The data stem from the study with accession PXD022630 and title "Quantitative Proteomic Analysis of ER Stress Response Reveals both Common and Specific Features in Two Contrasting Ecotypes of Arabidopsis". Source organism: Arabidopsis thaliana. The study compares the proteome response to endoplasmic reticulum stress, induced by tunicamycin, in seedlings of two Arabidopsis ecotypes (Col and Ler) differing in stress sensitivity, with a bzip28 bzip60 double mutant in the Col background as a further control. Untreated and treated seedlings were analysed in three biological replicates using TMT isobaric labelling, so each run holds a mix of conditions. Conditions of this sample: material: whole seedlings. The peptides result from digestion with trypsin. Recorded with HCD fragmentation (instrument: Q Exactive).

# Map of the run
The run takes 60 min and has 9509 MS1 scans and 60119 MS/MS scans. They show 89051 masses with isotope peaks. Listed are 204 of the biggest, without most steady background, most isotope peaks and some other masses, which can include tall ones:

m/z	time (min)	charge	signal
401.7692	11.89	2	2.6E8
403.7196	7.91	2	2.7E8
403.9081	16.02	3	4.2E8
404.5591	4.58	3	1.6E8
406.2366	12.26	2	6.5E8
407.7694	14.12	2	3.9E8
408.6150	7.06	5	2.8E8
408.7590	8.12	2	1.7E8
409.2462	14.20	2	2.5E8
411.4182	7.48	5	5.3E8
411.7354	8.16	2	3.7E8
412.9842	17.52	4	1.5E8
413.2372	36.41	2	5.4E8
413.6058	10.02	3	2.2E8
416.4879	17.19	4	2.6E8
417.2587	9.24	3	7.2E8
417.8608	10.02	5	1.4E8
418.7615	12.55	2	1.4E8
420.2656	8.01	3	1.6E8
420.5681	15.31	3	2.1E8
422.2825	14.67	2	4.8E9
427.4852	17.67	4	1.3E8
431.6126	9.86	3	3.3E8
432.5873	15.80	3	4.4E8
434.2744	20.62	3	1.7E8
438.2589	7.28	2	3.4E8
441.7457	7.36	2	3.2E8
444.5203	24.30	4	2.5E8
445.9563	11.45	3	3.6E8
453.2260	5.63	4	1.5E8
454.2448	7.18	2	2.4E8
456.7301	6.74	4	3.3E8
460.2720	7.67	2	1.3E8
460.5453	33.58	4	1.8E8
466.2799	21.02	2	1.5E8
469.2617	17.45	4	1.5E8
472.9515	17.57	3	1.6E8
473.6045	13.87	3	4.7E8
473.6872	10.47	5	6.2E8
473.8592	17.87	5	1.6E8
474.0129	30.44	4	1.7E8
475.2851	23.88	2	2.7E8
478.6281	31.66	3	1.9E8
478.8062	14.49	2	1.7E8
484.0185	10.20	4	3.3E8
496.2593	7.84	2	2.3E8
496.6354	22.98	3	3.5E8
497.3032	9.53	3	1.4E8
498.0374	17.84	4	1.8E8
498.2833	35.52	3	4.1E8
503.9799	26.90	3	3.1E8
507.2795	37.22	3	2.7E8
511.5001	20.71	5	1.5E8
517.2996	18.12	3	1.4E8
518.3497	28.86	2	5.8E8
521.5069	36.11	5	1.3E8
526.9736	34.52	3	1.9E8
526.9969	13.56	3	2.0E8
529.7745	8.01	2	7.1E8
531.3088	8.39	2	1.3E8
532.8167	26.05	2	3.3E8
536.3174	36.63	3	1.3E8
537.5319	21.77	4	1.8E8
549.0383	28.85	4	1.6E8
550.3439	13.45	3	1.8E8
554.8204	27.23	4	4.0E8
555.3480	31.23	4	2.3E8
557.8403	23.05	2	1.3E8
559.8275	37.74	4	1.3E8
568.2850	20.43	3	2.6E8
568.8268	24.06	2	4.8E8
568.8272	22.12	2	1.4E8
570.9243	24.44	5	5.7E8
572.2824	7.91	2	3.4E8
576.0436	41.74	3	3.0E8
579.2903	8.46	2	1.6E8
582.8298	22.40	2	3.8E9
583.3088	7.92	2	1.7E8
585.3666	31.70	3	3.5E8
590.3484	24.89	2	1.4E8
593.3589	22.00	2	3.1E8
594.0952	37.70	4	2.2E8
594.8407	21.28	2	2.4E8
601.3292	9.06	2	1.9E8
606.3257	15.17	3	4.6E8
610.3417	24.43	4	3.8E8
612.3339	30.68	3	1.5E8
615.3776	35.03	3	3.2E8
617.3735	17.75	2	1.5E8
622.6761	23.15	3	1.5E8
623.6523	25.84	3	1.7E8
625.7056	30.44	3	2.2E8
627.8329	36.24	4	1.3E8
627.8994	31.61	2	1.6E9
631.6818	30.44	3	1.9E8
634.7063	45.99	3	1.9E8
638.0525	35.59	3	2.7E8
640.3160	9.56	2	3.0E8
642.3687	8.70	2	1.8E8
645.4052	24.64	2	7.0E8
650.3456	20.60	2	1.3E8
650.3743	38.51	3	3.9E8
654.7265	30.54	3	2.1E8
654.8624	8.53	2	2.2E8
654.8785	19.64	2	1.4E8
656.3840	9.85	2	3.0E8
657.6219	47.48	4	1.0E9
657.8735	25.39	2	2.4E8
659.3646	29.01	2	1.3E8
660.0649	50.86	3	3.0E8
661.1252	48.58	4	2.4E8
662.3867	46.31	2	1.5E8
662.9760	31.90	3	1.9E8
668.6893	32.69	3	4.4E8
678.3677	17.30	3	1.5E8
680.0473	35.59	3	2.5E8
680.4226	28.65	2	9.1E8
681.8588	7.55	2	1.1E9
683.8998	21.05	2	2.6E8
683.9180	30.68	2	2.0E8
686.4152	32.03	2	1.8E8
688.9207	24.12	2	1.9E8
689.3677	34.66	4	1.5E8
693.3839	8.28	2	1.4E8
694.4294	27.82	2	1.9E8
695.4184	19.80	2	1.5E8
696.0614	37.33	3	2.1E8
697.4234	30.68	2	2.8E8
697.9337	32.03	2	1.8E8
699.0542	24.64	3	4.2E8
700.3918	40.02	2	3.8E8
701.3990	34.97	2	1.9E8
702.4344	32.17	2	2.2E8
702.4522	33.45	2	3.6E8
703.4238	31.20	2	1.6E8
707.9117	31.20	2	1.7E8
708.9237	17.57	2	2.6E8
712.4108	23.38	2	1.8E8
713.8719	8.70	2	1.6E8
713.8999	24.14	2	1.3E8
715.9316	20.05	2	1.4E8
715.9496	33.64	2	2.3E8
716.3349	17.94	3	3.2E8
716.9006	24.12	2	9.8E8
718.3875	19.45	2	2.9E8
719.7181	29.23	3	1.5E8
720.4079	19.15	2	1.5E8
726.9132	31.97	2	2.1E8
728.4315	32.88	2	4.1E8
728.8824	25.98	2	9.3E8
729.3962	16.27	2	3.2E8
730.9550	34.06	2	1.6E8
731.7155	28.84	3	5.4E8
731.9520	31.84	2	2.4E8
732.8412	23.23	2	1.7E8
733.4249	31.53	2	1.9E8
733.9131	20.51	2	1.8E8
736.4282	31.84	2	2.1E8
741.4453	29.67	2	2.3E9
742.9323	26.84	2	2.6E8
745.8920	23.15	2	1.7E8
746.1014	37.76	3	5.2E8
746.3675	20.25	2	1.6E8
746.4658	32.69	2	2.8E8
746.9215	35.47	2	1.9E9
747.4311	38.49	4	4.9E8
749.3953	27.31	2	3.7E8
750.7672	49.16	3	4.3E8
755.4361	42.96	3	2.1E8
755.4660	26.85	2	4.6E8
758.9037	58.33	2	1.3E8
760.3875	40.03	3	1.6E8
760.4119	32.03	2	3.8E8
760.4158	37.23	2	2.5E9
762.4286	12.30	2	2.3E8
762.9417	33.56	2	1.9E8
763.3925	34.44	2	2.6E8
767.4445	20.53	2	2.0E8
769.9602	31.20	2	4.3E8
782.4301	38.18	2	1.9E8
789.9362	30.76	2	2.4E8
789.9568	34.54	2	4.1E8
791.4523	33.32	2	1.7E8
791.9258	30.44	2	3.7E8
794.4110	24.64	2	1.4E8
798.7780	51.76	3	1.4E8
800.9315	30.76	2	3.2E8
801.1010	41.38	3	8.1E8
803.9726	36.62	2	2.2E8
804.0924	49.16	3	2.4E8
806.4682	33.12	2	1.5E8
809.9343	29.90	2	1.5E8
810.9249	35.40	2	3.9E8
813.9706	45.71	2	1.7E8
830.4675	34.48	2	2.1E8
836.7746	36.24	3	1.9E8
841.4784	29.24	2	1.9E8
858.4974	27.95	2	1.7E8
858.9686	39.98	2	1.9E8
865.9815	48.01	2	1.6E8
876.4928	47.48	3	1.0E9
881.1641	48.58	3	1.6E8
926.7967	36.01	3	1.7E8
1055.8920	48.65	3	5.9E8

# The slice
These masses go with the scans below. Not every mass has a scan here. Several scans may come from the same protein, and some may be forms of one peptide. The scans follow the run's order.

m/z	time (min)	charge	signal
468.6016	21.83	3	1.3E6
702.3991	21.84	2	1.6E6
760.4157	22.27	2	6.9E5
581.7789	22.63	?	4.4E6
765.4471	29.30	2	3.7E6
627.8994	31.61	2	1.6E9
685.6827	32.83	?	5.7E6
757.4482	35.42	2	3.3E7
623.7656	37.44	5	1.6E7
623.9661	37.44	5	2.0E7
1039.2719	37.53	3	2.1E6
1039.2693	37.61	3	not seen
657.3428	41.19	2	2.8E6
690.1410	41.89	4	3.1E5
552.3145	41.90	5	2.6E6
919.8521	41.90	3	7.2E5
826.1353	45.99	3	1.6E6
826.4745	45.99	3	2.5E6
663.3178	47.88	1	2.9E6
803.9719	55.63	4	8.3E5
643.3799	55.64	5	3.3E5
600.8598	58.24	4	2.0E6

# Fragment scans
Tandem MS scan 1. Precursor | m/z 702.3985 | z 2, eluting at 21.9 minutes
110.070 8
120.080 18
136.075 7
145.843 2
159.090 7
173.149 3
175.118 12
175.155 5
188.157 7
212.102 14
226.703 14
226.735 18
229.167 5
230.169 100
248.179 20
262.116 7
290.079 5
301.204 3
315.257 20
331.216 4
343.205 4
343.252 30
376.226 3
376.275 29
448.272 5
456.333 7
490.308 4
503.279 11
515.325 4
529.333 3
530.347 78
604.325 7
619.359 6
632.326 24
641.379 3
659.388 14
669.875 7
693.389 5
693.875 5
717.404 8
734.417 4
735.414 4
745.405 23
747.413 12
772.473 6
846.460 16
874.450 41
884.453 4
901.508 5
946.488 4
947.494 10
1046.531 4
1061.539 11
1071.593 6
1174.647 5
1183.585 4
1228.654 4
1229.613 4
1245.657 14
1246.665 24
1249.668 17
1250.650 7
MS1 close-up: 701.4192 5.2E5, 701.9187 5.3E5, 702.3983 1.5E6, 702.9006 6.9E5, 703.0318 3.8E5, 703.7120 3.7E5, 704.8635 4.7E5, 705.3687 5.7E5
Matches: {"[TMT6plex]-LC[Carbamidomethyl]ELEPGK[TMT6plex]": "99%"}
Matched peaks:
230.169  intact tag
290.079  int C[Carbamidomethyl]E
315.257  a1
343.252  b1
376.275  y1
503.279  b2
530.347  y3
604.325  a3
632.326  b3
641.379  y4-H2O
659.388  y4
693.389  p-H2O++
693.875  p-NH3++
717.404  a4
745.405  b4
772.473  y5
846.460  a5
874.450  b5
901.508  y6
1061.539  y7

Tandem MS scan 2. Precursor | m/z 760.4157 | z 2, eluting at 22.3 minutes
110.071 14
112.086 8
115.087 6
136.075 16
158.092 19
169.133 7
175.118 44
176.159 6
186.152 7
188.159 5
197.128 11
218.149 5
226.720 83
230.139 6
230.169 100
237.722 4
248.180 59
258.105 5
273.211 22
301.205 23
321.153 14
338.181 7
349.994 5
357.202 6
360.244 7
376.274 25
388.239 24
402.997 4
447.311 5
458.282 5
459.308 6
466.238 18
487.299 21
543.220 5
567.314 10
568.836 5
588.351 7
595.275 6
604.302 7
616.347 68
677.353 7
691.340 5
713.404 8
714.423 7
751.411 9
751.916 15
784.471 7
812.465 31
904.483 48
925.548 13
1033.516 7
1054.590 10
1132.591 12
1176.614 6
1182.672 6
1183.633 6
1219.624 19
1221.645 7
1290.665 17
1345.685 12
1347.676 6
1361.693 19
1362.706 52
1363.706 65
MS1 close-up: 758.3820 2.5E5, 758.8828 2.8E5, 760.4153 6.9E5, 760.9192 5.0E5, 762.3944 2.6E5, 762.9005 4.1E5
Matches: {"[TMT6plex]-ASVEPVLEQYR": "99%"}
Matched peaks:
112.086  R-NH3 immonium
136.075  Y immonium
158.092  y1-NH3
169.133  int PV-CO
175.118  y1
197.128  int PV
230.169  intact tag
258.105  int EQ
273.211  a1
301.205  b1
321.153  y2-NH3
338.181  y2
360.244  a2
388.239  b2
459.308  a3
466.238  y3
487.299  b3
567.314  int PVLEQ
588.351  a4
595.275  y4
616.347  b4
691.340  y5-NH3
713.404  b5
751.411  p-H2O++
751.916  p-H2O++ iso1
784.471  a6
812.465  b6
904.483  y7
925.548  b7
1033.516  y8
1054.590  b8
1132.591  y9
1219.624  y10

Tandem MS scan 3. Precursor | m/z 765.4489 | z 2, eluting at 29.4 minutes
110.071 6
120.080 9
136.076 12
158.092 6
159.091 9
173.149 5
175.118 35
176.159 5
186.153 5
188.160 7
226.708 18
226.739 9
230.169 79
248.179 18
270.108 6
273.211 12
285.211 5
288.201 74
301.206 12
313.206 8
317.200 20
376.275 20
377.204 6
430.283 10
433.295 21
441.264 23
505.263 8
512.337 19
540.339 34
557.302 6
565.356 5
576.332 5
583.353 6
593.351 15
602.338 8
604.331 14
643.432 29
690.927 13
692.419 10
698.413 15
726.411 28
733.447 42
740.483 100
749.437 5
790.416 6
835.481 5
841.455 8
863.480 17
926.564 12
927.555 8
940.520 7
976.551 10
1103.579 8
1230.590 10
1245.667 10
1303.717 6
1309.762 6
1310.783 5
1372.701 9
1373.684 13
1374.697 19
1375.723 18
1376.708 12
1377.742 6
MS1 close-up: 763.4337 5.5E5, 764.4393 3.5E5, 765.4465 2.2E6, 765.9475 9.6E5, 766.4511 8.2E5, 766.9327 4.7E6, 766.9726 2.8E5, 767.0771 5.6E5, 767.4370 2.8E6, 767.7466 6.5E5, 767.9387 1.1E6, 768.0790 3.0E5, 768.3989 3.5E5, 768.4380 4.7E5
Matches: {"[TMT6plex]-M[Oxidation]QVWPPIGK[TMT6plex]": "99%"}
Matched peaks:
159.091  W immonium
230.169  intact tag
376.275  y1
377.204  b1
433.295  y2
441.264  b2-CH4SO
505.263  b2
540.339  b3-CH4SO
576.332  a3
604.331  b3
643.432  y4
726.411  b4-CH4SO
733.447  p-CH4SO++
740.483  y5
790.416  b4
926.564  y6
927.555  y6 iso1

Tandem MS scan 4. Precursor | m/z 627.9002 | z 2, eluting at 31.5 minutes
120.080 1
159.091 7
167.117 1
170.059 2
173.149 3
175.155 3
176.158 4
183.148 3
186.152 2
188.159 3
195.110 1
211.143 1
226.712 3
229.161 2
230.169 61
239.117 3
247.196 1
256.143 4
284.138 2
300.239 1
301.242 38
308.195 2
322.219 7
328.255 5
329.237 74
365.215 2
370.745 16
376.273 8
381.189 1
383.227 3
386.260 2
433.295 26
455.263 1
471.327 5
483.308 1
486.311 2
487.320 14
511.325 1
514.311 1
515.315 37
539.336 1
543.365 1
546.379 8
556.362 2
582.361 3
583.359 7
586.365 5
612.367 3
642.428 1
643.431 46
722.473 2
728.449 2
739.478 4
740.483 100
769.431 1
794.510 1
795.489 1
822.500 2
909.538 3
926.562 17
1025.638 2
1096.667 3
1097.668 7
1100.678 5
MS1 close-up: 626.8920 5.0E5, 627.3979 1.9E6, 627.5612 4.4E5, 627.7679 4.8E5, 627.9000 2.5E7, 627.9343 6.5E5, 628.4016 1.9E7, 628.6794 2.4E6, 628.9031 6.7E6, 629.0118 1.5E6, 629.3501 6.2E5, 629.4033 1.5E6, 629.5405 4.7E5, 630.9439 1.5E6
Compared with scan 3, this peptide measures about 275.10 Da lighter. Shared peaks include that scan's y1, y2, y4, y5 and y6. Shifted by that mass: scan 3's b3 to 329.237 (b1 here), b4 to 515.315 (b2 here).
Matches: {"[TMT6plex]-VWPPIGK[TMT6plex]": "99%"}
Matched peaks:
159.091  W immonium
167.117  int PP-CO
183.148  int PI-CO
195.110  int PP
211.143  int PI
230.169  intact tag
256.143  int WP-CO
284.138  int WP
301.242  a1
308.195  int PPI
322.219  y4++
329.237  b1
365.215  int PPIG
370.745  y5++
376.273  y1
381.189  int WPP
433.295  y2
487.320  a2
515.315  b2
546.379  y3
612.367  b3
643.431  y4
740.483  y5
794.510  a5
822.500  b5
909.538  y6-NH3
926.562  y6

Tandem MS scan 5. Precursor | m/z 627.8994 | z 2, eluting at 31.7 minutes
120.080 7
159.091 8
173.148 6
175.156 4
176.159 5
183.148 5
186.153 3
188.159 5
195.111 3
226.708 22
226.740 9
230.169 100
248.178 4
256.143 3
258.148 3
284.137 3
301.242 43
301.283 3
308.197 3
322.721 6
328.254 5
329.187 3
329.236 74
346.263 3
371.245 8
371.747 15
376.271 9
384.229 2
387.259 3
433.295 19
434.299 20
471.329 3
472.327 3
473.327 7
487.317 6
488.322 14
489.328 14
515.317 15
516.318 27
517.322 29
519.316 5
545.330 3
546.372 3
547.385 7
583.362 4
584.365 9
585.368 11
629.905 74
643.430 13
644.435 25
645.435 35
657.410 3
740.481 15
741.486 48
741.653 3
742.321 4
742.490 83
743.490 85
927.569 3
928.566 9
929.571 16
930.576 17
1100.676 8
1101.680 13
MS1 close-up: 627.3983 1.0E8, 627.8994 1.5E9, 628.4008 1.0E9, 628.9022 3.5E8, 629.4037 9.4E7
Same precursor as scan 4 and at about the same time. Recurring here: scan 4's b1, b2, y1, y2, y3, y4 and y5.
Matches: {"[TMT6plex]-VWPPIGK[TMT6plex]": "99%"}
Matched peaks:
159.091  W immonium
230.169  intact tag
301.242  a1
308.197  int PPI
329.236  b1
376.271  y1
433.295  y2
487.317  a2
515.317  b2
546.372  y3
584.365  a3
643.430  y4
740.481  y5

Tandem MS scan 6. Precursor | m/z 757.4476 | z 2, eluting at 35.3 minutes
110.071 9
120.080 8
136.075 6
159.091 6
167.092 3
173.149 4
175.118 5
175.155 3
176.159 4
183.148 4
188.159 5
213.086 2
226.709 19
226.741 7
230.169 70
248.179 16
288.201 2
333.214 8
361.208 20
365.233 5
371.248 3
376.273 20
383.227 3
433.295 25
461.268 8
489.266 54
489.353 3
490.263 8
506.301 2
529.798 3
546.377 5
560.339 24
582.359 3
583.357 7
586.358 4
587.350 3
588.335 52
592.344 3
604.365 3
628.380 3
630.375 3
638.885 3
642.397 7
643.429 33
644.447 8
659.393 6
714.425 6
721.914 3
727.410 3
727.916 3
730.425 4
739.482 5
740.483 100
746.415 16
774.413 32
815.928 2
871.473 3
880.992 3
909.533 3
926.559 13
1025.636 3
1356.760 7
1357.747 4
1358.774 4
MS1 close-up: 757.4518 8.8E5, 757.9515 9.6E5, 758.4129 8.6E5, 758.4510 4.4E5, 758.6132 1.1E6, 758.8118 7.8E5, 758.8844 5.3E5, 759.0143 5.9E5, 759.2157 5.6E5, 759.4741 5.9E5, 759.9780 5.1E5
Relative to scan 3, the neutral mass is about 16.00 Da lighter. Recurring here: scan 3's y1, y2, y4, y5 and y6. Moved by the same mass: scan 3's b1 to 361.208, b2 to 489.266, b3 to 588.335, b4 to 774.413.
Matches: {"[TMT6plex]-MQVWPPIGK[TMT6plex]": "99%"}
Matched peaks:
159.091  W immonium
230.169  intact tag
333.214  a1
361.208  b1
376.273  y1
433.295  y2
461.268  a2
489.266  b2
490.263  b2 iso1
546.377  y3
560.339  a3
588.335  b3
643.429  y4
740.483  y5
746.415  a4
774.413  b4
871.473  b5
909.533  y6-NH3
926.559  y6
1025.636  y7

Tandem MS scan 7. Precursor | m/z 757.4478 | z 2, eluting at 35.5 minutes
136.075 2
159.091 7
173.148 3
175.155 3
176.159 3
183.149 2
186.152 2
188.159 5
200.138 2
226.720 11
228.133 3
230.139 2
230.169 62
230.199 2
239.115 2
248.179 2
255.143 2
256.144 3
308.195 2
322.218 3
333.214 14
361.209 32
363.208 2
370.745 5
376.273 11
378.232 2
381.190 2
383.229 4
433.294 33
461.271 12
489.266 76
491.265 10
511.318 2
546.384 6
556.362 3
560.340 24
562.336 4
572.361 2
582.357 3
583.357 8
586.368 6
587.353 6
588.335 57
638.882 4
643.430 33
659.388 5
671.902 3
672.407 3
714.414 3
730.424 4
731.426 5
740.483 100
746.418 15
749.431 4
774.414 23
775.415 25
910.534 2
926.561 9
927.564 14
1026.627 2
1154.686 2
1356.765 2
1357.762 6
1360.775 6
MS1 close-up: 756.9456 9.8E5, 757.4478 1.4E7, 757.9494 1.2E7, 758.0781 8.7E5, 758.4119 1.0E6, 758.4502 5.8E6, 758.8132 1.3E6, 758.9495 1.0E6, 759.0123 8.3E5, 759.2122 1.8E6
The same precursor as scan 6 and at about the same time. The peaks in common include scan 6's b3, b4, y1, y2, y3, y4, y5 and y6.
Matches: {"[TMT6plex]-MQVWPPIGK[TMT6plex]": "99%"}
Matched peaks:
159.091  W immonium
200.138  int QV-CO
228.133  int QV
230.169  intact tag
308.195  int PPI
322.218  y4++
333.214  a1
361.209  b1
370.745  y5++
376.273  y1
381.190  int WPP
433.294  y2
461.271  a2
489.266  b2
546.384  y3
560.340  a3
588.335  b3
643.430  y4
740.483  y5
746.418  a4
774.414  b4
926.561  y6

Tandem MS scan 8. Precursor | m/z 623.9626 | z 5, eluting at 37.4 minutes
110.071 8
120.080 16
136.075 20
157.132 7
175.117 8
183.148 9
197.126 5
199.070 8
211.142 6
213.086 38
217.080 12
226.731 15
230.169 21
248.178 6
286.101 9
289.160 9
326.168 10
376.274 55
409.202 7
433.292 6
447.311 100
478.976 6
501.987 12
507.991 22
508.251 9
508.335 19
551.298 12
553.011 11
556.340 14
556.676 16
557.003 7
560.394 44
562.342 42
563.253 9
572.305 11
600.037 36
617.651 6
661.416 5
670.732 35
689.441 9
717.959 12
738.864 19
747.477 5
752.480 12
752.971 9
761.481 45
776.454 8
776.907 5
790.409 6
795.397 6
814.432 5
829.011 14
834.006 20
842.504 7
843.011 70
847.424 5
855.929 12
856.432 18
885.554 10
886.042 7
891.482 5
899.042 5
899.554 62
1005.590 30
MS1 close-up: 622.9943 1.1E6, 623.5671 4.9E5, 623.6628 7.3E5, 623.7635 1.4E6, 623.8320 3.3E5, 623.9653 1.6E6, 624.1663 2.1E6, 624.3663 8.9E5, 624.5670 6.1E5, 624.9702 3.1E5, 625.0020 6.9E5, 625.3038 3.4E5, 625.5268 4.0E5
Matches: {"[TMT6plex]-K[TMT6plex]K[TMT6plex]FETLSYLPDLTDSELAK[TMT6plex] at M+1": "90%"}
Matched peaks:
120.080  F immonium
136.075  Y immonium
183.148  int LP-CO
199.070  int TD-H2O
211.142  int LP
213.086  int PD
217.080  int TD
230.169  intact tag
326.168  int LPD
376.274  y1
447.311  y2
478.976  b6+++
507.991  b7+++
508.335  b7+++ iso1
560.394  y3
562.342  b8+++
600.037  b9+++
661.416  b5++
670.732  b11+++
689.441  y4
717.959  b6++
752.480  b7-H2O++
752.971  b7-NH3++
761.481  b7++
834.006  b8-H2O++
843.011  b8++
899.554  b9++
1005.590  b11++

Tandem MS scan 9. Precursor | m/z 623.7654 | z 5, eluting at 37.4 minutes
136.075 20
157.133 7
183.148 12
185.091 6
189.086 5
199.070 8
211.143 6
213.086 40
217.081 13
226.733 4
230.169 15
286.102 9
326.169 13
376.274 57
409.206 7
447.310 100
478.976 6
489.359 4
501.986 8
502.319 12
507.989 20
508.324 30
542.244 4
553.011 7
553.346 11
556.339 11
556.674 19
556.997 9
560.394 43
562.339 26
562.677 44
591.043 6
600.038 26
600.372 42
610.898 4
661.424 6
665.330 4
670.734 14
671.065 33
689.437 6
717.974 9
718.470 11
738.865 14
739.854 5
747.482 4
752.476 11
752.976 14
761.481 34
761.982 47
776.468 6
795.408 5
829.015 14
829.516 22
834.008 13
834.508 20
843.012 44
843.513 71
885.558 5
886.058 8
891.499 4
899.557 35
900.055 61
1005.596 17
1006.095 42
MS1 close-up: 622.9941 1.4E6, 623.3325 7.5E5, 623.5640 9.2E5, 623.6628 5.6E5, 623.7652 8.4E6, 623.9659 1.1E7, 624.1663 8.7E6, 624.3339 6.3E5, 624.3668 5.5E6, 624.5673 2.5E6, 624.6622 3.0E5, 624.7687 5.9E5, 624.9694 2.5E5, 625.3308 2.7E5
Matches: {"[TMT6plex]-K[TMT6plex]K[TMT6plex]FETLSYLPDLTDSELAK[TMT6plex]": "99%"}
Matched peaks:
136.075  Y immonium
183.148  int LP-CO
185.091  int PD-CO
189.086  int TD-CO
199.070  int TD-H2O
211.143  int LP
213.086  int PD
217.081  int TD
230.169  intact tag
326.169  int LPD
376.274  y1
447.310  y2
478.976  b6+++
507.989  b7+++
508.324  b7+++ iso1
542.244  int PDLTD
560.394  y3
562.339  b8+++
562.677  b8+++ iso1
600.038  b9+++
600.372  b9+++ iso1
610.898  b4++
661.424  b5++
670.734  b11+++
671.065  b11+++ iso1
689.437  y4
752.476  b7-H2O++
752.976  b7-H2O++ iso1
761.481  b7++
761.982  b7++ iso1
776.468  y5
834.008  b8-H2O++
834.508  b8-H2O++ iso1
843.012  b8++
843.513  b8++ iso1
891.499  y6
899.557  b9++
900.055  b9++ iso1
1005.596  b11++

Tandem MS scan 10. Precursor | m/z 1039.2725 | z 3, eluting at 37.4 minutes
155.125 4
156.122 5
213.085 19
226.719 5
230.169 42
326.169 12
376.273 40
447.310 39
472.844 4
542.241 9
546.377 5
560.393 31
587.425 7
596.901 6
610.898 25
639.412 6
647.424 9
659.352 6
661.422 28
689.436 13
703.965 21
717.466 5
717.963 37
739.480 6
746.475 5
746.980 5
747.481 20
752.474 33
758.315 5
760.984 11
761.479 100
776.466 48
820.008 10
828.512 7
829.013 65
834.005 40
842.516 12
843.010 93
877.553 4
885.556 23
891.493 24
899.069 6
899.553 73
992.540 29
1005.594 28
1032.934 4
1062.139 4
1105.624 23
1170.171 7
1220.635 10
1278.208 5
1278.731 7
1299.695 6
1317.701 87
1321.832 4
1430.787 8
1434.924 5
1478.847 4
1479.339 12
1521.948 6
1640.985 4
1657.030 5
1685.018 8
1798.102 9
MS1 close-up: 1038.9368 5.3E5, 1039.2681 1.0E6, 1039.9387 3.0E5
Matches: {"[TMT6plex]-K[TMT6plex]K[TMT6plex]FETLSYLPDLTDSELAK[TMT6plex] at M+1": "99%"}
Matched peaks:
213.085  int PD
230.169  intact tag
326.169  int LPD
376.273  y1
447.310  y2
472.844  b2++
542.241  int PDLTD
546.377  b3++
560.393  y3
587.425  b1
610.898  b4++
659.352  y10++
661.422  b5++
689.436  y4
717.963  b6++
752.474  b7-H2O++
761.479  b7++
776.466  y5
834.005  b8-H2O++
843.010  b8++
891.493  y6
899.553  b9++
992.540  y7
1005.594  b11++
1032.934  p-H2O+++
1062.139  b12++
1105.624  y8
1170.171  b14++
1278.208  b16++
1278.731  b16++ iso1
1299.695  y10-H2O
1317.701  y10
1321.832  b5
1430.787  y11
1434.924  b6
1521.948  b7
1657.030  a8
1685.018  b8
1798.102  b9

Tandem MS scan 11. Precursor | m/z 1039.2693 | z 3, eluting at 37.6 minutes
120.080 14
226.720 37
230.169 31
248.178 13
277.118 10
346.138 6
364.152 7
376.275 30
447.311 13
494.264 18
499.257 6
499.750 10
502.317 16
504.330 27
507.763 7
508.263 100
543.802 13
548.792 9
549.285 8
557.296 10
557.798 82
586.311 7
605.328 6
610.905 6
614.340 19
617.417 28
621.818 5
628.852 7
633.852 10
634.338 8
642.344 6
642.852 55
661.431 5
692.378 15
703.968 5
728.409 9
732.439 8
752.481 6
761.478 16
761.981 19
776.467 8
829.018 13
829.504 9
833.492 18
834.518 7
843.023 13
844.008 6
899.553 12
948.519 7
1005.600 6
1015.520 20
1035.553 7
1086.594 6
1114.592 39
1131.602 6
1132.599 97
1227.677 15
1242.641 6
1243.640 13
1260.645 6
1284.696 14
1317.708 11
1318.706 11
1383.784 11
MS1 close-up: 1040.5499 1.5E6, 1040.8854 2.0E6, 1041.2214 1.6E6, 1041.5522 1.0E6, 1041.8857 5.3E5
Matches: {"[TMT6plex]-K[TMT6plex]K[TMT6plex]FETLSYLPDLTDSELAK[TMT6plex] at M+1": "90%"}
Matched peaks:
120.080  F immonium
230.169  intact tag
376.275  y1
447.311  y2
610.905  b4++
661.431  b5++
752.481  b7-H2O++
761.478  b7++
761.981  b7++ iso1
776.467  y5
834.518  b8-NH3++
843.023  b8++
899.553  b9++
1005.600  b11++
1317.708  y10
1318.706  y10 iso1

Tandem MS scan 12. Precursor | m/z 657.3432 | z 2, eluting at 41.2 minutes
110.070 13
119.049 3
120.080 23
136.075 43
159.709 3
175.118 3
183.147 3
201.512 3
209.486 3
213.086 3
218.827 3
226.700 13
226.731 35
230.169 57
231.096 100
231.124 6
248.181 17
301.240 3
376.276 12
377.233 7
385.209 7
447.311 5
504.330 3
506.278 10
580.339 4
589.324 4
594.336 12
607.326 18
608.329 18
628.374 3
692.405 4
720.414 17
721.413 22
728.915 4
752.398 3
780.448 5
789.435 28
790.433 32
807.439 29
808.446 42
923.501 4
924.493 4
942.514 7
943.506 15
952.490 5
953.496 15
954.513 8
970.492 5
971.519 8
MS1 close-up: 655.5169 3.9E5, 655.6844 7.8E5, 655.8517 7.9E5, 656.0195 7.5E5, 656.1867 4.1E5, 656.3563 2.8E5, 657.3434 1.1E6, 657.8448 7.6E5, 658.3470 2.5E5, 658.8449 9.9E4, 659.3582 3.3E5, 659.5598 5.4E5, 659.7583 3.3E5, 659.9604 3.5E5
Matches: {"[TMT6plex]-FETLSYLPD": "99%"}
Matched peaks:
120.080  F immonium
136.075  Y immonium
213.086  y2-H2O
230.169  intact tag
231.096  y2
377.233  b1
506.278  b2
607.326  b3
692.405  a4
720.414  b4
789.435  b5-H2O
807.439  b5
942.514  a6
952.490  b6-H2O
970.492  b6

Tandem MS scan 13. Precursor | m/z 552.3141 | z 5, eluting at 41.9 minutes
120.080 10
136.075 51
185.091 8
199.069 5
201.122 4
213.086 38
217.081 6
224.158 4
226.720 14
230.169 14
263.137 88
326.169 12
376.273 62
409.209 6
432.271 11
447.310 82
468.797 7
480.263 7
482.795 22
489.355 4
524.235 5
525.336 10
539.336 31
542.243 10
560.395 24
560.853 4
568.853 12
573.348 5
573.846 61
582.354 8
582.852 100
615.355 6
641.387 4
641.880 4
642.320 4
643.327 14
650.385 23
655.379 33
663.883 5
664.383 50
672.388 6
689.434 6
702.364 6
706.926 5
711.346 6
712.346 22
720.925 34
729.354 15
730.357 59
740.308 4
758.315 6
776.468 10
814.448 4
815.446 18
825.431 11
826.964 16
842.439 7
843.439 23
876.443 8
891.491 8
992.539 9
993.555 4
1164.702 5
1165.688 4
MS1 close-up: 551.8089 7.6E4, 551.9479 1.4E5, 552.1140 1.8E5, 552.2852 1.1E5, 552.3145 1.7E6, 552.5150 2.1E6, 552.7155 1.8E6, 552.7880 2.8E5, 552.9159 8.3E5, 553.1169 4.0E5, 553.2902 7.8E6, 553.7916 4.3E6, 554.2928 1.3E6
Against scan 9, this peptide measures about 357.26 Da lighter. Recurring here: scan 9's y1, y2, y3, y4, y5 and y6. Shifted by that mass, divided by the ion's charge: that scan's b4++ to 432.271 (b3++ here), b5++ to 482.795 (b4++ here), b7++ to 582.852 (b6++ here), b8++ to 664.383 (b7++ here), b9++ to 720.925 (b8++ here).
Matches: {"[TMT6plex]-K[TMT6plex]FETLSYLPDLTDSELAK[TMT6plex]": "99%"}
Matched peaks:
120.080  F immonium
136.075  Y immonium
185.091  int PD-CO
199.069  int TD-H2O
201.122  int LS
213.086  int PD
217.081  int TD
224.158  y2++
230.169  intact tag
326.169  int LPD
376.273  y1
432.271  b3++
447.310  y2
482.795  b4++
539.336  b5++
542.243  int PDLTD
560.395  y3
573.846  b6-H2O++
582.852  b6++
655.379  b7-H2O++
664.383  b7++
689.434  y4
720.925  b8++
776.468  y5
826.964  b10++
891.491  y6
992.539  y7
993.555  y7 iso1
1164.702  b6
1165.688  b6 iso1

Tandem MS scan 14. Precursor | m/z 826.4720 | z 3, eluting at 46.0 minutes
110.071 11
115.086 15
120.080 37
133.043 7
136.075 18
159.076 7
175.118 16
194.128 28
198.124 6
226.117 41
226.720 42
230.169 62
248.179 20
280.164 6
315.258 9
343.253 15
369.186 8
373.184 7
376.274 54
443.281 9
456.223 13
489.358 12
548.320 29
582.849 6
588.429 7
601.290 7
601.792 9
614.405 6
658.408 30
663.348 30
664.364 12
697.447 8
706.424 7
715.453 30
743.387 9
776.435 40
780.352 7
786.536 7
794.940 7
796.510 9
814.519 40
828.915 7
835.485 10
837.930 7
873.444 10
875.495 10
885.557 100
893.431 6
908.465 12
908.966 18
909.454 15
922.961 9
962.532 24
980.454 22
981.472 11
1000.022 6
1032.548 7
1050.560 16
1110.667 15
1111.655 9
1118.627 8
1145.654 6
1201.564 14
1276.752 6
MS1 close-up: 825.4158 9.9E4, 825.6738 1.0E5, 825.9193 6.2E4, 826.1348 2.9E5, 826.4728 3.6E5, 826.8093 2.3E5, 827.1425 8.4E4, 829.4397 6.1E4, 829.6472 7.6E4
Matches: {"[TMT6plex]-LTLGTVAPQFTGVSVIDGDK[TMT6plex] at M+1": "99%"}
Matched peaks:
120.080  F immonium
159.076  int GT
198.124  int PQ-CO
226.117  int PQ
230.169  intact tag
315.258  a1
343.253  b1
373.184  int PQF
376.274  y1
548.320  y3
614.405  b4
663.348  y4
697.447  b5-H2O
715.453  b5
776.435  y5
786.536  a6
796.510  b6-H2O
814.519  b6
875.495  y6
885.557  b7
962.532  y7
1110.667  b9
1111.655  b9 iso1
1118.627  y9

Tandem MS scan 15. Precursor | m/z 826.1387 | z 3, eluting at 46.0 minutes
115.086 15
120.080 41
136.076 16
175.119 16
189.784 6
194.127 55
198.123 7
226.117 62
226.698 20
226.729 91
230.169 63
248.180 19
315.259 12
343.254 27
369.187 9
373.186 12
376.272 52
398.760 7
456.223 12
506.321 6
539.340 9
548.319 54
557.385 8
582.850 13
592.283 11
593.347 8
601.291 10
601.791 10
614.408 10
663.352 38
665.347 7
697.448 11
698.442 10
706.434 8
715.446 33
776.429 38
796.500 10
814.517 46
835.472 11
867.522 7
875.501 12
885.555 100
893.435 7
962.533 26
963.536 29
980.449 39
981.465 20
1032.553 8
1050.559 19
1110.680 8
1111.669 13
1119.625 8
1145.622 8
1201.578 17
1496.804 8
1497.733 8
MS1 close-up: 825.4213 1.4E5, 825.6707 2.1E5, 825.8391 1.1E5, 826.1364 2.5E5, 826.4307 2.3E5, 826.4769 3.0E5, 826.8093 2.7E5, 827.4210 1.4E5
Matches: {"[TMT6plex]-LTLGTVAPQFTGVSVIDGDK[TMT6plex]": "99%"}
Matched peaks:
120.080  F immonium
198.123  int PQ-CO
226.117  int PQ
230.169  intact tag
315.259  a1
343.254  b1
373.186  int PQF
376.272  y1
548.319  y3
557.385  b3
614.408  b4
663.352  y4
697.448  b5-H2O
698.442  b5-H2O iso1
715.446  b5
776.429  y5
796.500  b6-H2O
814.517  b6
875.501  y6
885.555  b7
962.533  y7
963.536  y7 iso1
1110.680  b9

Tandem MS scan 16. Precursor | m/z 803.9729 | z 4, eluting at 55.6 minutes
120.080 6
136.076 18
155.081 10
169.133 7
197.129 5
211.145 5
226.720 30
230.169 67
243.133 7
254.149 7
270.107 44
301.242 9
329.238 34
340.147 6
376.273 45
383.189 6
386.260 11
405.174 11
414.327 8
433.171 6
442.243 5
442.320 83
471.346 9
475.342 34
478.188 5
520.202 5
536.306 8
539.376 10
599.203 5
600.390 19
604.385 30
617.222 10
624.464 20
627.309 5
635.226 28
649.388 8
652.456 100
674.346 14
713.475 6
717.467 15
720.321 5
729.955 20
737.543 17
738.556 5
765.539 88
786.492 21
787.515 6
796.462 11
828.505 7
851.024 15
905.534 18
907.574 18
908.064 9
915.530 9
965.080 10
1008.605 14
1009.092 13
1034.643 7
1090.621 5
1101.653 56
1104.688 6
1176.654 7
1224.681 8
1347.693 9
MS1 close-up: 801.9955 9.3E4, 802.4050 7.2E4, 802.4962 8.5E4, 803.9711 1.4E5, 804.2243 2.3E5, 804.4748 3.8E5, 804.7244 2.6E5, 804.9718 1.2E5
Matches: {"[TMT6plex]-VIPIIPGDYSDLELK[TMT6plex]PVGMLEVK[TMT6plex]": "99%"}
Matched peaks:
136.076  Y immonium
155.081  int PG
169.133  int PV-CO
197.129  int PV
211.145  int IP
230.169  intact tag
243.133  int LE
254.149  int PVG
270.107  int PGD
301.242  a1
329.238  b1
376.273  y1
383.189  int IPGD
414.327  a2
433.171  int PGDY
442.320  b2
471.346  int LK[TMT6plex]
475.342  y2
520.202  int PGDYS
539.376  b3
600.390  int ELK[TMT6plex]
604.385  y3
624.464  a4
627.309  int PVGMLE
635.226  int PGDYSD
652.456  b4
713.475  int LELK[TMT6plex]
717.467  y4
729.955  y9++
737.543  a5
738.556  a5 iso1
765.539  b5
786.492  y10++
851.024  y11++
905.534  y6
907.574  y12++
908.064  y12++ iso1
965.080  y13++
1008.605  y14++
1009.092  y14++ iso1
1034.643  b8
1101.653  y8
1224.681  y18++

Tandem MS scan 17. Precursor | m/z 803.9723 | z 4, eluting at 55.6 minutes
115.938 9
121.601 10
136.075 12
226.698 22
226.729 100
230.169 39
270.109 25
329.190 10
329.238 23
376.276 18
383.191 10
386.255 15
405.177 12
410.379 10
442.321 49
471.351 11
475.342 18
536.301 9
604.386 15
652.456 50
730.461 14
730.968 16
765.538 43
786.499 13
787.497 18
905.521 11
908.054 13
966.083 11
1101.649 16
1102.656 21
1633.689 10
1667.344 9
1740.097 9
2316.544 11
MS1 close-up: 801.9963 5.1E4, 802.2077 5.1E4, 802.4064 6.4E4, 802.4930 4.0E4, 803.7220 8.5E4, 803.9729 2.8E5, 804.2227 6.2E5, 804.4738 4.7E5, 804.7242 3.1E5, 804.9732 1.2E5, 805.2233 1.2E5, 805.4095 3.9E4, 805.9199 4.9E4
The same precursor as scan 16 and at about the same time. Shared peaks include that scan's b4, b5, y1, y2, y3, y6, y8 and y10++.
Matches: {"[TMT6plex]-VIPIIPGDYSDLELK[TMT6plex]PVGMLEVK[TMT6plex]": "90%"}
Matched peaks:
136.075  Y immonium
230.169  intact tag
270.109  int PGD
329.238  b1
376.276  y1
383.191  int IPGD
442.321  b2
475.342  y2
604.386  y3
652.456  b4
765.538  b5
786.499  y10++
905.521  y6
1101.649  y8

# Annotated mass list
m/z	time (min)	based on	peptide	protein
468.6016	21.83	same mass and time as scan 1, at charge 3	[TMT6plex]-LC[Carbamidomethyl]ELEPGK[TMT6plex]	SYT5
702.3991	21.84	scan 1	[TMT6plex]-LC[Carbamidomethyl]ELEPGK[TMT6plex]	SYT5
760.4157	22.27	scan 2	[TMT6plex]-ASVEPVLEQYR	SYT5
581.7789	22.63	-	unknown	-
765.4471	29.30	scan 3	[TMT6plex]-M[Oxidation]QVWPPIGK[TMT6plex]	RBCS-1A
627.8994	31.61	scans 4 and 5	[TMT6plex]-VWPPIGK[TMT6plex]	RBCS-1A (or a close relative)
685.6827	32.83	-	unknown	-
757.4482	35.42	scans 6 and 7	[TMT6plex]-MQVWPPIGK[TMT6plex]	RBCS-1A
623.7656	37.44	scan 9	[TMT6plex]-K[TMT6plex]K[TMT6plex]FETLSYLPDLTDSELAK[TMT6plex]	RBCS-1A
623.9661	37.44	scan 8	[TMT6plex]-K[TMT6plex]K[TMT6plex]FETLSYLPDLTDSELAK[TMT6plex] at M+1	RBCS-1A
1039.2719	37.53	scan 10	[TMT6plex]-K[TMT6plex]K[TMT6plex]FETLSYLPDLTDSELAK[TMT6plex] at M+1	RBCS-1A
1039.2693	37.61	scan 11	[TMT6plex]-K[TMT6plex]K[TMT6plex]FETLSYLPDLTDSELAK[TMT6plex] at M+1	RBCS-1A
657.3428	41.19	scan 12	[TMT6plex]-FETLSYLPD	RBCS-1A (or a close relative)
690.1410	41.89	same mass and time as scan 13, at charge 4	[TMT6plex]-K[TMT6plex]FETLSYLPDLTDSELAK[TMT6plex]	RBCS-1A
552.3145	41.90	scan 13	[TMT6plex]-K[TMT6plex]FETLSYLPDLTDSELAK[TMT6plex]	RBCS-1A
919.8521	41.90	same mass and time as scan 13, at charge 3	[TMT6plex]-K[TMT6plex]FETLSYLPDLTDSELAK[TMT6plex]	RBCS-1A
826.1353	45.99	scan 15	[TMT6plex]-LTLGTVAPQFTGVSVIDGDK[TMT6plex]	SYT5
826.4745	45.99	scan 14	[TMT6plex]-LTLGTVAPQFTGVSVIDGDK[TMT6plex] at M+1	SYT5
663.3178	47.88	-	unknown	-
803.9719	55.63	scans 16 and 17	[TMT6plex]-VIPIIPGDYSDLELK[TMT6plex]PVGMLEVK[TMT6plex]	SYT5
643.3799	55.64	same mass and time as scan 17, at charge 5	[TMT6plex]-VIPIIPGDYSDLELK[TMT6plex]PVGMLEVK[TMT6plex]	SYT5
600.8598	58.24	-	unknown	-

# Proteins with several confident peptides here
- Scans 1, 2, 14, 15, 16 and 17: 4 peptides of Synaptotagmin-5 (SYT5, Q8L706). These scans cover residues 95-105, 117-136, 245-267 and 351-358 of its 560 residues.
- Scans 3, 4, 5, 6, 7, 8, 9, 10, 11, 12 and 13: 5 peptides of Ribulose bisphosphate carboxylase small subunit 1A, chloroplastic (RBCS-1A, P10795). These scans cover residues 56-83 of its 180 residues. 2 of the peptides could also come from a close relative.